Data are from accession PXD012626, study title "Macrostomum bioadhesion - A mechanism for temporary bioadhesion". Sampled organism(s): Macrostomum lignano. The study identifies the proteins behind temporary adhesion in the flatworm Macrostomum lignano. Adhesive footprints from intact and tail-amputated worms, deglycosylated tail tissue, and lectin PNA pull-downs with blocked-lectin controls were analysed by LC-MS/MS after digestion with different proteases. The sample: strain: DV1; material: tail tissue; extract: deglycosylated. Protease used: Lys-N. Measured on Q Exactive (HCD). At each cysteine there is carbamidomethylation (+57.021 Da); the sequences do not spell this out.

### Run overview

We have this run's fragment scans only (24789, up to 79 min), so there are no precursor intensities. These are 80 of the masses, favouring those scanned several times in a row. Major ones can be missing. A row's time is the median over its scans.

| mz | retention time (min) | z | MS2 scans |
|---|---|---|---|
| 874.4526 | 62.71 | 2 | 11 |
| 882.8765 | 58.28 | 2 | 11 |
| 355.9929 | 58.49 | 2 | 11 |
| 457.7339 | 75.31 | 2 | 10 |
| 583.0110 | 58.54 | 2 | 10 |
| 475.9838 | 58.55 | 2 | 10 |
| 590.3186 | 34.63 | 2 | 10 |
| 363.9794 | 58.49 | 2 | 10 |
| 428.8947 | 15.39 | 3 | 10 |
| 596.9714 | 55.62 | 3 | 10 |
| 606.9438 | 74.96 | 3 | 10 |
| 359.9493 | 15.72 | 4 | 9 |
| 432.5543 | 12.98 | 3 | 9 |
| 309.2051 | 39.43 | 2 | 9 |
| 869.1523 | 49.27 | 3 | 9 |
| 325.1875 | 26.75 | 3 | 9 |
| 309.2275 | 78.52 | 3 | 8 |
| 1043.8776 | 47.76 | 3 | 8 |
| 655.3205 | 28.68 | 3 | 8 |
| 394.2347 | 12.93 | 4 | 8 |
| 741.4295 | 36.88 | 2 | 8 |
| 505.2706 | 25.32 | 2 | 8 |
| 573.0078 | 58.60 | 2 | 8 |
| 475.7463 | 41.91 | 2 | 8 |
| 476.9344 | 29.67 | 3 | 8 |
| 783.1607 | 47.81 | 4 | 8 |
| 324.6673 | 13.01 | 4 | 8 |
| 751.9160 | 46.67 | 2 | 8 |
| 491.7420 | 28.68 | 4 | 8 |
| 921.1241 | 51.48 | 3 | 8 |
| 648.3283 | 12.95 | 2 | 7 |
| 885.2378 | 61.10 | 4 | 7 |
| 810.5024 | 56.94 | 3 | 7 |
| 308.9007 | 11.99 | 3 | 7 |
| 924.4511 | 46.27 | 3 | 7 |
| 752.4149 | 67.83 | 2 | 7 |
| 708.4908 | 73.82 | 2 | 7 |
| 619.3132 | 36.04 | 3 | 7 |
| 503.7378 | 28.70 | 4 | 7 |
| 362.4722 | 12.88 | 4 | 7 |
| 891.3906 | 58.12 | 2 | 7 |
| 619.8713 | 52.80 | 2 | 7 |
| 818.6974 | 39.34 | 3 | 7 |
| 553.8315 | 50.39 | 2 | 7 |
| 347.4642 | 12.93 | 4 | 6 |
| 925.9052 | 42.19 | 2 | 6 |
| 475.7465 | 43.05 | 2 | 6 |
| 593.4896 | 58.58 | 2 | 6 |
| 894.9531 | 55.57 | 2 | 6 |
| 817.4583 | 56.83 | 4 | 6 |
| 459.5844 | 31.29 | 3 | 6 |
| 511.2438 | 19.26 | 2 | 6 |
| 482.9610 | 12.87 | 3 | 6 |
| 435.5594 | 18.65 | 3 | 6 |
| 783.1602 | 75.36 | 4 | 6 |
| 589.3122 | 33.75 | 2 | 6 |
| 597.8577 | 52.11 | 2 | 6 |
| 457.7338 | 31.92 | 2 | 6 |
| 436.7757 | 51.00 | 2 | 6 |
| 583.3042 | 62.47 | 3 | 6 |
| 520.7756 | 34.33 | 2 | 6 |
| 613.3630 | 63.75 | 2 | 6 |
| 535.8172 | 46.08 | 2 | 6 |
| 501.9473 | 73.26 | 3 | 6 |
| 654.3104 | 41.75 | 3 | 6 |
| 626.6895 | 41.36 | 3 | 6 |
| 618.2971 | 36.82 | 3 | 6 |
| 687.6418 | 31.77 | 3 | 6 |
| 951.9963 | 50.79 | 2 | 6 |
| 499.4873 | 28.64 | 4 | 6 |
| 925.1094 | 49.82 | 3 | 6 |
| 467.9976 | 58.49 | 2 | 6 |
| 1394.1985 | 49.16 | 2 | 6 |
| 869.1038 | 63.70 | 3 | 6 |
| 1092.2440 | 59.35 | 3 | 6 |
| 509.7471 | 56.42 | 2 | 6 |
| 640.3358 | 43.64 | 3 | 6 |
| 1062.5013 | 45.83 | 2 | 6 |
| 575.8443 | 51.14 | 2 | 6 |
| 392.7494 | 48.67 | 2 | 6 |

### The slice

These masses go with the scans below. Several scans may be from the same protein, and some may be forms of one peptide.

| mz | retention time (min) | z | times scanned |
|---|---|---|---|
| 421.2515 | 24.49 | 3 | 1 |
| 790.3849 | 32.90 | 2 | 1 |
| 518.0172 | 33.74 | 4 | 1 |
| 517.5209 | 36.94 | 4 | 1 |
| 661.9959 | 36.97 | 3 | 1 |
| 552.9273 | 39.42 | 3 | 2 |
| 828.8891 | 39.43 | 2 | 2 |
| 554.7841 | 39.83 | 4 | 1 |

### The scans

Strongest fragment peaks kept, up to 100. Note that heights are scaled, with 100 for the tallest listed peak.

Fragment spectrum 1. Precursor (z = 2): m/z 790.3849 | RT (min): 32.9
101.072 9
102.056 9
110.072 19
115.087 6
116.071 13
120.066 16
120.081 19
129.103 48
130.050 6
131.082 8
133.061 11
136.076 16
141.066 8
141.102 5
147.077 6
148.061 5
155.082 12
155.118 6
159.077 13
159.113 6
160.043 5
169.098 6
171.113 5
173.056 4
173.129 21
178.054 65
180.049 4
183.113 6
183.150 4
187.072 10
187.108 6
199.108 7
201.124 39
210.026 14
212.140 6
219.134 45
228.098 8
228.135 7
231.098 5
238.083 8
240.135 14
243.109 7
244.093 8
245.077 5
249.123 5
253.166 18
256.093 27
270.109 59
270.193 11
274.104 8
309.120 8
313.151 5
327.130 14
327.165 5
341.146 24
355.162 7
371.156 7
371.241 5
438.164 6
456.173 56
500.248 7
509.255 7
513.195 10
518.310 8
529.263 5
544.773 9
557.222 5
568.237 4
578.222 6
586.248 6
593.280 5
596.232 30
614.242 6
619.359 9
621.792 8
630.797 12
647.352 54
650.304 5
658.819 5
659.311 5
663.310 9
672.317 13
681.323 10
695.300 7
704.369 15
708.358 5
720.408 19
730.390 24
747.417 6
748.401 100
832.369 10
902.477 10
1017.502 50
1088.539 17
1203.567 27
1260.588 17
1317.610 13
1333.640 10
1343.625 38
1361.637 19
Ions assigned:
y1+ 120.066
y2+ 219.134
y9+ 832.369
b2+ 270.193
b3+ 371.241
b4+ 518.310
b5+ 647.352
b6+ 748.401
b8+ 902.477
b9+ 1017.502
b9++ 509.255
b10+ 1088.539
b10++ 544.773
b11+ 1203.567
b12+ 1260.588
b12++ 630.797
b13+ 1361.637
b13++ 681.323
y1-H2O+ 102.056
y2-H2O+ 201.124
b2-NH3+ 253.166
b6-H2O+ 730.390
b9-H2O++ 500.248
b11-H2O++ 593.280
b12-H2O++ 621.792
b13-H2O+ 1343.625
b13-H2O++ 672.317
a5+ 619.359
a6+ 720.408
a13+ 1333.640
int GT-CO 131.082
int GT-H2O 141.066
int PG 155.082
int GT 159.077
int TP-CO 171.113
int GD 173.056
int DA 187.072
int TP 199.108
int ET 231.098
int GDA 244.093
int TF 249.123
int DGT-H2O 256.093
int PGD 270.109
int DGT 274.104
int PGDA 341.146
int TPGD 371.156
int PGDAD 456.173
int PGDADG 513.195
imm F 120.081
Candidate: LRTFETPGDADGTVT - 99%
From: EF-hand domain-containing protein (BOX15_Mlig002765g1, A0A267F2D9)

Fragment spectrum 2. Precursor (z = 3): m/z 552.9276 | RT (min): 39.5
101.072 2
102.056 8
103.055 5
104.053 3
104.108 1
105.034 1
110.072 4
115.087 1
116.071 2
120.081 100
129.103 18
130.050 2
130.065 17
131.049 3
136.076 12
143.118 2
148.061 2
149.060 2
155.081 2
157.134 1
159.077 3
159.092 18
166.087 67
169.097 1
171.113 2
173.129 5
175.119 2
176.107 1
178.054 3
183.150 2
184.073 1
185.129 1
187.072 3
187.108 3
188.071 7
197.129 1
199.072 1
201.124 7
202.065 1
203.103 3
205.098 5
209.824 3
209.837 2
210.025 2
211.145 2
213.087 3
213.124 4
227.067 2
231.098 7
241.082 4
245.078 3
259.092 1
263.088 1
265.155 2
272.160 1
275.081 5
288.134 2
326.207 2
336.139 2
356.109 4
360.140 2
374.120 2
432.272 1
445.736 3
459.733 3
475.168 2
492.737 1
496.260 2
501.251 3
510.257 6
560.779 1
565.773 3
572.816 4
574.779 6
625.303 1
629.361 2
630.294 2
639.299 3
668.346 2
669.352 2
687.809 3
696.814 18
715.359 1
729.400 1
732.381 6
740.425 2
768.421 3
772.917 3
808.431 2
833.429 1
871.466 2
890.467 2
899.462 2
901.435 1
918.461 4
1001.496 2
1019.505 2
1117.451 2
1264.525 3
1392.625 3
Ions assigned:
y1+ 166.087
y2+ 265.155
b3+ 432.272
b6+ 732.381
b7+ 918.461
b7++ 459.733
b8+ 1019.505
b8++ 510.257
b9++ 574.779
b10++ 639.299
b11+ 1392.625
b11++ 696.814
b6-NH3+ 715.359
b7-NH3+ 901.435
b8-H2O+ 1001.496
b8-H2O++ 501.251
b9-H2O++ 565.773
b10-H2O++ 630.294
b11-H2O++ 687.809
a7+ 890.467
int GE-CO 159.077
int GE 187.072
int TE-CO 203.103
int TE-H2O 213.087
int ED-H2O 227.067
int TE 231.098
int EE-H2O 241.082
int ED 245.078
int EE 259.092
int WT 288.134
int EED-H2O 356.109
int TEE 360.140
int EED 374.120
int TEED 475.168
imm E 102.056
imm F 120.081
imm W 159.092
Candidate: KFRNGEWTEEDVF - 99%
From: EF-hand domain-containing protein (BOX15_Mlig002765g1, A0A267F2D9)

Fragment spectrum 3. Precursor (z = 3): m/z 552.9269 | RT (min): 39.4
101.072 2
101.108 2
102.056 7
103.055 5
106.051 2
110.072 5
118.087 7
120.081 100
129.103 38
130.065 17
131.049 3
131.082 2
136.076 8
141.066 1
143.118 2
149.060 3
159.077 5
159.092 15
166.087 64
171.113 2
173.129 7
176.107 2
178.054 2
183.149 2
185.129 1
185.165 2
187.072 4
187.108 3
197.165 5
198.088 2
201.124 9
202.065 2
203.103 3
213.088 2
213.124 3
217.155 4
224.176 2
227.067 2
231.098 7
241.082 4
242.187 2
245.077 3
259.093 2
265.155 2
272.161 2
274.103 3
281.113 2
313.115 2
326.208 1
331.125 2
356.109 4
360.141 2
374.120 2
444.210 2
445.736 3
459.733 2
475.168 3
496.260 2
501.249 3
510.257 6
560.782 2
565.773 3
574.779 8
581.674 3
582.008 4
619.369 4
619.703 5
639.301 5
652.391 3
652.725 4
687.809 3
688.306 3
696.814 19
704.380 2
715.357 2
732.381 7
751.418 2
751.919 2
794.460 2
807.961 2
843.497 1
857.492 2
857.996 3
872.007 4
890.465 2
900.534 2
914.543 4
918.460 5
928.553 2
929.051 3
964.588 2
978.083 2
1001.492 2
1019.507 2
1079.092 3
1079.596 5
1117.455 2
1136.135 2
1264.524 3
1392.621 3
Same precursor as scan 2 and at about the same time. Shared peaks include scan 2's b8+, b8++, b9++, b10++, b11+, b11++, y1+ and y2+.
Ions assigned:
y1+ 166.087
y2+ 265.155
b6+ 732.381
b7+ 918.460
b7++ 459.733
b8+ 1019.507
b8++ 510.257
b9++ 574.779
b10++ 639.301
b11+ 1392.621
b11++ 696.814
b6-NH3+ 715.357
b8-H2O+ 1001.492
b8-H2O++ 501.249
b9-H2O++ 565.773
b11-H2O++ 687.809
b11-NH3++ 688.306
a1+ 101.108
a6+ 704.380
a7+ 890.465
int GE-CO 159.077
int GE 187.072
int TE-CO 203.103
int TE-H2O 213.088
int ED-H2O 227.067
int TE 231.098
int EE-H2O 241.082
int ED 245.077
int EE 259.093
int EED-H2O 356.109
int TEE 360.141
int EED 374.120
int TEED 475.168
imm E 102.056
imm F 120.081
imm W 159.092
Candidate: KFRNGEWTEEDVF - 99%
From: EF-hand domain-containing protein (BOX15_Mlig002765g1, A0A267F2D9)

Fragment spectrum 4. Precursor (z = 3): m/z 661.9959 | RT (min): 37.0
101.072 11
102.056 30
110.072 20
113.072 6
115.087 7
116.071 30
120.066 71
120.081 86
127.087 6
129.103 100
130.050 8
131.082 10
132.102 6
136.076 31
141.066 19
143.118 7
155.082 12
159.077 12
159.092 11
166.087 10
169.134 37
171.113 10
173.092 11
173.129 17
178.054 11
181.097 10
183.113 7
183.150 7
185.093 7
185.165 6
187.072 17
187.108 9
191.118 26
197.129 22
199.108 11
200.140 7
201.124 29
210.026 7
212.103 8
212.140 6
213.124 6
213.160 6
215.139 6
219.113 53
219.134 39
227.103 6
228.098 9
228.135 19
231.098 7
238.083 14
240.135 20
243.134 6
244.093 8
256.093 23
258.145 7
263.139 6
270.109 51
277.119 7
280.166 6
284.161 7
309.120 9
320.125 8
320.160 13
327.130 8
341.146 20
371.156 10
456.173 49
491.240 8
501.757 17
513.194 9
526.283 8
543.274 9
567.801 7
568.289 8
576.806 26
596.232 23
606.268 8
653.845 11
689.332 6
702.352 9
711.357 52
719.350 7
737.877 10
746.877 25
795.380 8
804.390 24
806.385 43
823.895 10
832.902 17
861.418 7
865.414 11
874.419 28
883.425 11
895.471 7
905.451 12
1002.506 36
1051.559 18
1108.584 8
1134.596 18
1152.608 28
Compared with scan 1, this peptide measures about 404.21 Da heavier. The peaks in common include that scan's y1+ and y2+. Shifted by that mass, divided by the ion's charge: scan 1's b5+ to 1051.559 (b8+ here), b6+ to 1152.608 (b9+ here), b9++ to 711.357 (b12++ here), b10++ to 746.877 (b13++ here), b12++ to 832.902 (b15++ here).
Ions assigned:
y1+ 120.066
y2+ 219.134
b2+ 258.145
b8+ 1051.559
b8++ 526.283
b9+ 1152.608
b9++ 576.806
b11++ 653.845
b12++ 711.357
b13++ 746.877
b14++ 804.390
b15++ 832.902
b16++ 883.425
y1-H2O+ 102.056
y2-H2O+ 201.124
b2-H2O+ 240.135
b9-H2O+ 1134.596
b9-H2O++ 567.801
b9-NH3++ 568.289
b12-H2O++ 702.352
b13-H2O++ 737.877
b14-H2O++ 795.380
b15-H2O++ 823.895
b16-H2O++ 874.419
int GDA 244.093
int PGD 270.109
int PGDA 341.146
int TPGD 371.156
int PGDAD 456.173
int PGDADG 513.194
imm F 120.081
Candidate: KEFLRTFETPGDADGTVT - 99%
From: EF-hand domain-containing protein (BOX15_Mlig002765g1, A0A267F2D9)

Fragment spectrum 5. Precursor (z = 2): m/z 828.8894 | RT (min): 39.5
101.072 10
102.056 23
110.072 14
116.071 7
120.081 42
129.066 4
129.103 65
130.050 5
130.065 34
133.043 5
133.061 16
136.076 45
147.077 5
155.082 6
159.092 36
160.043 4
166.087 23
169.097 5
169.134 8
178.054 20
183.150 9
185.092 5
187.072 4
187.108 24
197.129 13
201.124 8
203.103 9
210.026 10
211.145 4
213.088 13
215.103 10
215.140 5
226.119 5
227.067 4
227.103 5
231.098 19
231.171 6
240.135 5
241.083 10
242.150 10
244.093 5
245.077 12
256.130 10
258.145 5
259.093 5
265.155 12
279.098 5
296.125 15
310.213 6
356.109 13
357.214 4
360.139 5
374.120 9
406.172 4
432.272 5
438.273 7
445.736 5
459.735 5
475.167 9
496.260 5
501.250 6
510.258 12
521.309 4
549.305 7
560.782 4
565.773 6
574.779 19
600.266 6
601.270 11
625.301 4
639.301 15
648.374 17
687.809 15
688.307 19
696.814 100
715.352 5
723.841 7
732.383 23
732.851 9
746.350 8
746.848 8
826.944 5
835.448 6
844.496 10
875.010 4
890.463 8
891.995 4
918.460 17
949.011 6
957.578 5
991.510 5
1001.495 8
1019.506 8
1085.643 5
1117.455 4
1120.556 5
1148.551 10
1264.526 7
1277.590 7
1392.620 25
The same neutral mass as scan 2, at another charge and at about the same time. Recurring here: scan 2's b8+, b8++, b9++, b10++, b11+, b11++, y1+ and y2+.
Ions assigned:
y1+ 166.087
y2+ 265.155
b3+ 432.272
b6+ 732.383
b7+ 918.460
b7++ 459.735
b8+ 1019.506
b8++ 510.258
b9+ 1148.551
b9++ 574.779
b10+ 1277.590
b10++ 639.301
b11+ 1392.620
b11++ 696.814
b12++ 746.350
b6-NH3+ 715.352
b8-H2O+ 1001.495
b8-H2O++ 501.250
b9-H2O++ 565.773
b11-H2O++ 687.809
b11-NH3++ 688.307
a7+ 890.463
a8+ 991.510
a9+ 1120.556
int EED-H2O 356.109
int TEE 360.139
int EED 374.120
int TEED 475.167
imm E 102.056
imm F 120.081
imm W 159.092
b12++ isotope 746.848
Candidate: KFRNGEWTEEDVF - 99%
From: EF-hand domain-containing protein (BOX15_Mlig002765g1, A0A267F2D9)

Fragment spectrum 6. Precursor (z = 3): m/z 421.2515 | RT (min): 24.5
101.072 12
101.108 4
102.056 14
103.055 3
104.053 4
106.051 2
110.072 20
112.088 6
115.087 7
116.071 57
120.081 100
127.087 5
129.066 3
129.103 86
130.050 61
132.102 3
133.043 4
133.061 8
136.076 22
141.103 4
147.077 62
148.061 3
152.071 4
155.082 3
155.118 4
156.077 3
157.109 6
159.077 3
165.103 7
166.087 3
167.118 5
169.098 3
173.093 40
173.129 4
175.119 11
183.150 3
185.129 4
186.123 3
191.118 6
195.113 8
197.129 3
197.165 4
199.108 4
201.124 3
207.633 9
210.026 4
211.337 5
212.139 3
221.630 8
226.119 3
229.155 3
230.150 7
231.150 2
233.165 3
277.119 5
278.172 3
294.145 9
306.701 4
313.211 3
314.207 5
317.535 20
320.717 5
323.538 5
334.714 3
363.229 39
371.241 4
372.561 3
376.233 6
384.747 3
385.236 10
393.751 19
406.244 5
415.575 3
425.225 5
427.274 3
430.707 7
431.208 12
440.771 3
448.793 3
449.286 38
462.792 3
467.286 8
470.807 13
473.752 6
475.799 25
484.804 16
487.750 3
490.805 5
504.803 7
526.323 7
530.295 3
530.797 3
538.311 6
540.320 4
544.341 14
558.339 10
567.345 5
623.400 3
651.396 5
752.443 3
Ions assigned:
y1+ 147.077
y2+ 294.145
b2+ 313.211
b2++ 157.109
b3++ 221.630
b4++ 278.172
b5++ 334.714
b6++ 385.236
b7++ 449.286
b8++ 484.804
b9++ 558.339
y1-H2O+ 129.066
y1-NH3+ 130.050
y2-NH3+ 277.119
b3-NH3+ 425.225
b4-NH3+ 538.311
b5-NH3+ 651.396
b6-NH3+ 752.443
b6-H2O++ 376.233
b7-NH3++ 440.771
b8-H2O++ 475.799
precursor-NH3+++ 415.575
imm Q 101.072
imm K 101.108
imm E 102.056
imm R-NH3 112.088
imm F 120.081
Candidate: RRELITKAFQ - 99%
From: EF-hand domain-containing protein (BOX15_Mlig002765g1, A0A267F2D9)

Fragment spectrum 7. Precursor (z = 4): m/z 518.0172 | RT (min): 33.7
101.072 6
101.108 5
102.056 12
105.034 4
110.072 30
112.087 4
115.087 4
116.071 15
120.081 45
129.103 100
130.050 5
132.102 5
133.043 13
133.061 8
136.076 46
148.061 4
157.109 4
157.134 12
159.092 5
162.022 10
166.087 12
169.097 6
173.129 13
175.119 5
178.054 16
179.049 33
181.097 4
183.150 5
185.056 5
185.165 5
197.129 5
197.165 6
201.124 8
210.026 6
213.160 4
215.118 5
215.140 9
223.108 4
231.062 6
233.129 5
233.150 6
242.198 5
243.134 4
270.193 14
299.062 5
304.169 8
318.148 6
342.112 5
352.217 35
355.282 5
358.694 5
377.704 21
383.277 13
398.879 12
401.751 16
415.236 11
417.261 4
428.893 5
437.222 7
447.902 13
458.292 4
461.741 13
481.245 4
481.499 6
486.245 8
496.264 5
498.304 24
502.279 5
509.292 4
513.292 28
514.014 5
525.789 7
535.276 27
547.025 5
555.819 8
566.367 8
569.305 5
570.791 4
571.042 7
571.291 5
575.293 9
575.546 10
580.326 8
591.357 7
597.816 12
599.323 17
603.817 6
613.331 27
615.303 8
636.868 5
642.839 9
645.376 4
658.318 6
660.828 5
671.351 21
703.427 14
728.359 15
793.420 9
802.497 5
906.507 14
Ions assigned:
y1+ 166.087
y5++ 377.704
y8++ 535.276
y9++ 599.323
y10++ 642.839
y10+++ 428.893
y11++ 671.351
y11+++ 447.902
y12+++ 486.245
b2+ 270.193
b3+ 383.277
b4+ 498.304
b5+ 613.331
b6+ 728.359
a2+ 242.198
a3+ 355.282
imm K 101.108
imm E 102.056
imm R-NH3 112.087
imm F 120.081
Candidate: RIIDDDGSKSLDRREFF - 99%
From: EF-hand domain-containing protein (BOX15_Mlig002765g1, A0A267F2D9)

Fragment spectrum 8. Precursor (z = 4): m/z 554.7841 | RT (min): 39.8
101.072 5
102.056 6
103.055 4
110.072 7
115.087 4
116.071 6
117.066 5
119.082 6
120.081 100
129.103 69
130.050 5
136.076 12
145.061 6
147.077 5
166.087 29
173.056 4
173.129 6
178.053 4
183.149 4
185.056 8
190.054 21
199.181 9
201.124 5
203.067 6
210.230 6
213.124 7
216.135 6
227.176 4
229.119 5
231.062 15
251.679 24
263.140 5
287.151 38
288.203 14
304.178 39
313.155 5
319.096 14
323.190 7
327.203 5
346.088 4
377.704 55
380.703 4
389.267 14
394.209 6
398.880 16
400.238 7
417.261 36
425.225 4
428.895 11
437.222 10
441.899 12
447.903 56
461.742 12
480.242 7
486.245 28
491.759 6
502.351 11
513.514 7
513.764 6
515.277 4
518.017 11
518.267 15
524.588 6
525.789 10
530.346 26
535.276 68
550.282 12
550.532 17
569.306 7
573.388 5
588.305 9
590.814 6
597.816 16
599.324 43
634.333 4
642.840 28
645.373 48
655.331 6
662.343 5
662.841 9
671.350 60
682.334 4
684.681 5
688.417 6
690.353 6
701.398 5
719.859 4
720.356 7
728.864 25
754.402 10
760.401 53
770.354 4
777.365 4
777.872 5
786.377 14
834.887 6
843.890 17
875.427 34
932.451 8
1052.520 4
Relative to scan 7, the neutral mass is about 147.07 Da heavier. Shared peaks include scan 7's y5++, y8++, y9++, y10++, y10+++, y11++, y11+++ and y12+++. Shifted by that mass: scan 7's b2+ to 417.261 (b3+ here), b3+ to 530.346 (b4+ here), b4+ to 645.373 (b5+ here), b5+ to 760.401 (b6+ here), b6+ to 875.427 (b7+ here).
Ions assigned:
y1+ 166.087
y2+ 313.155
y5+ 754.402
y5++ 377.704
y7++ 491.759
y8++ 535.276
y9++ 599.324
y10++ 642.840
y10+++ 428.895
y11++ 671.350
y11+++ 447.903
y12++ 728.864
y12+++ 486.245
y13++ 786.377
y13+++ 524.588
y14++ 843.890
y17+++ 690.353
y17++++ 518.017
b2+ 304.178
b3+ 417.261
b4+ 530.346
b5+ 645.373
b5++ 323.190
b6+ 760.401
b6++ 380.703
b7+ 875.427
b8+ 932.451
y8-NH3+ 1052.520
y9-NH3++ 590.814
y11-H2O++ 662.343
y11-NH3++ 662.841
y12-H2O++ 719.859
y12-NH3++ 720.356
y13-H2O++ 777.365
y13-NH3++ 777.872
y14-H2O++ 834.887
b2-NH3+ 287.151
b3-NH3+ 400.238
a3+ 389.267
a4+ 502.351
precursor-H2O++++ 550.282
precursor-NH3++++ 550.532
int GS-CO 117.066
int GS 145.061
int DG 173.056
int SL-CO 173.129
int II-CO 199.181
int SL 201.124
int DD-CO 203.067
int SK 216.135
int II 227.176
int ID 229.119
int DD 231.062
int DDD 346.088
imm E 102.056
imm F 120.081
y17++++ isotope 518.267
Candidate: FRIIDDDGSKSLDRREFF - 99%
From: EF-hand domain-containing protein (BOX15_Mlig002765g1, A0A267F2D9)

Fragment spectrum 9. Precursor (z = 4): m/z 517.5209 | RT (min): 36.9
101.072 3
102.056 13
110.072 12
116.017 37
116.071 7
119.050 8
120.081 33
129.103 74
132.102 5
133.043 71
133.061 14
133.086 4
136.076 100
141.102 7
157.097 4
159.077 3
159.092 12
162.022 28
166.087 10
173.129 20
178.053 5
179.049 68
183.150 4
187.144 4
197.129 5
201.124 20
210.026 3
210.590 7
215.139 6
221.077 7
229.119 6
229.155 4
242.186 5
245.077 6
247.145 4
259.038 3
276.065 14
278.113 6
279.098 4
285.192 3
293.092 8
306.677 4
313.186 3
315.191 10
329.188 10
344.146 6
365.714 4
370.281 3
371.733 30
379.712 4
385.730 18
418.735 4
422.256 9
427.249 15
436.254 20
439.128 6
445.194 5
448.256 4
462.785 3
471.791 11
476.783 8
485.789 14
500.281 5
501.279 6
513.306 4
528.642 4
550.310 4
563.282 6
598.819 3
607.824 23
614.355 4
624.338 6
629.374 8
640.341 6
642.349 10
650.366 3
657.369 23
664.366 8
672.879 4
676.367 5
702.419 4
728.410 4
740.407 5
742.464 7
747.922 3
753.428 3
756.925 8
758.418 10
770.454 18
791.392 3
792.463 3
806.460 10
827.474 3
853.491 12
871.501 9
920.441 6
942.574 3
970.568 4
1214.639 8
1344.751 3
Ions assigned:
y1+ 179.049
y2+ 293.092
b4+ 501.279
b6+ 657.369
b6++ 329.188
b7+ 770.454
b7++ 385.730
b8+ 871.501
b8++ 436.254
b9+ 970.568
b9++ 485.789
b10++ 550.310
b11+ 1214.639
b11++ 607.824
b12++ 664.366
b13++ 728.410
b14++ 756.925
b15++ 806.460
y2-NH3+ 276.065
y3-NH3+ 439.128
b6-NH3+ 640.341
b7-NH3+ 753.428
b8-H2O+ 853.491
b8-H2O++ 427.249
b9-H2O++ 476.783
b11-H2O++ 598.819
b14-H2O++ 747.922
a6+ 629.374
a7+ 742.464
a9+ 942.574
int KGV 285.192
int VED 344.146
int TVED 445.194
int KGVY 448.256
imm E 102.056
imm C(cam) 133.043
imm Y 136.076
Candidate: KTRDGVITVEDLKGVYNC - 99%
From: EF-hand domain-containing protein (BOX15_Mlig002765g1, A0A267F2D9)

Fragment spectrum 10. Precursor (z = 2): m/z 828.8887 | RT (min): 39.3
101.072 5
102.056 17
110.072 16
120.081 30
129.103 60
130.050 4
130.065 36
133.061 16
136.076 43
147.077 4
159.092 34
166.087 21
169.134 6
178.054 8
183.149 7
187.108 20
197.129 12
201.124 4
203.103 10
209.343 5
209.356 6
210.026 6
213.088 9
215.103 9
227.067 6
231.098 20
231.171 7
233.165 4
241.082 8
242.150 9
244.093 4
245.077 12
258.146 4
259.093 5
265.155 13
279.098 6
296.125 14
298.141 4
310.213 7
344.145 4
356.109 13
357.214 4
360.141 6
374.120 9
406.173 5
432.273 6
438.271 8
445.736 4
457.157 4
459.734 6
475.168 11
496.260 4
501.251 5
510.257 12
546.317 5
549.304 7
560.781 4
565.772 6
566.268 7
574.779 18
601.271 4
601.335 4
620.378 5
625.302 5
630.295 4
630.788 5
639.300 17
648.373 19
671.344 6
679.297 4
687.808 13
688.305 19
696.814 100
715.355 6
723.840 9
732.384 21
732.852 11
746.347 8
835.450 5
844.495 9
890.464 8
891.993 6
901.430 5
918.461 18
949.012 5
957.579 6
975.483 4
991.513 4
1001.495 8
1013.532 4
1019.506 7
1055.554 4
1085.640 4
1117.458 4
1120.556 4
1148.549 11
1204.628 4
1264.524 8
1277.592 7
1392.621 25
The same precursor as scan 5 and at about the same time. Recurring here: that scan's b9++, b10+, b10++, b11+, b11++, b12++, y1+ and y2+.
Ions assigned:
y1+ 166.087
y2+ 265.155
b3+ 432.273
b4+ 546.317
b6+ 732.384
b7+ 918.461
b7++ 459.734
b8+ 1019.506
b8++ 510.257
b9+ 1148.549
b9++ 574.779
b10+ 1277.592
b10++ 639.300
b11+ 1392.621
b11++ 696.814
b12++ 746.347
b6-NH3+ 715.355
b7-NH3+ 901.430
b8-H2O+ 1001.495
b8-H2O++ 501.251
b9-H2O++ 565.772
b9-NH3++ 566.268
b10-H2O++ 630.295
b10-NH3++ 630.788
b11-H2O++ 687.808
b11-NH3++ 688.305
a7+ 890.464
a8+ 991.513
a9+ 1120.556
int DV-CO 187.108
int TE-CO 203.103
int TE-H2O 213.088
int DV 215.103
int ED-H2O 227.067
int TE 231.098
int EE-H2O 241.082
int ED 245.077
int EE 259.093
int EDV 344.145
int EED-H2O 356.109
int TEE 360.141
int EED 374.120
int TEED 475.168
imm E 102.056
imm F 120.081
imm W 159.092
Candidate: KFRNGEWTEEDVF - 99%
From: EF-hand domain-containing protein (BOX15_Mlig002765g1, A0A267F2D9)

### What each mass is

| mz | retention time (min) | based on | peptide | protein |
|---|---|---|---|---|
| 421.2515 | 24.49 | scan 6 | RRELITKAFQ | EF-hand domain-containing protein (A0A267F2D9) |
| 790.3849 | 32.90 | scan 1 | LRTFETPGDADGTVT | EF-hand domain-containing protein (A0A267F2D9) |
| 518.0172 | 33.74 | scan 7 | RIIDDDGSKSLDRREFF | EF-hand domain-containing protein (A0A267F2D9) |
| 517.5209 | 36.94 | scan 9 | KTRDGVITVEDLKGVYNC | EF-hand domain-containing protein (A0A267F2D9) |
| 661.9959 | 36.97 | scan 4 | KEFLRTFETPGDADGTVT | EF-hand domain-containing protein (A0A267F2D9) |
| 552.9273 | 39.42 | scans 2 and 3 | KFRNGEWTEEDVF | EF-hand domain-containing protein (A0A267F2D9) |
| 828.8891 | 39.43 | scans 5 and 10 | KFRNGEWTEEDVF | EF-hand domain-containing protein (A0A267F2D9) |
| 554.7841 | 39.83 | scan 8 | FRIIDDDGSKSLDRREFF | EF-hand domain-containing protein (A0A267F2D9) |

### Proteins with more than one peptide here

- Scans 1, 2, 3, 4, 5, 6, 7, 8, 9 and 10: 7 peptides of EF-hand domain-containing protein (BOX15_Mlig002765g1, A0A267F2D9). These scans cover residues 49-66, 113-122, 126-143 and 148-178 of its 209 residues.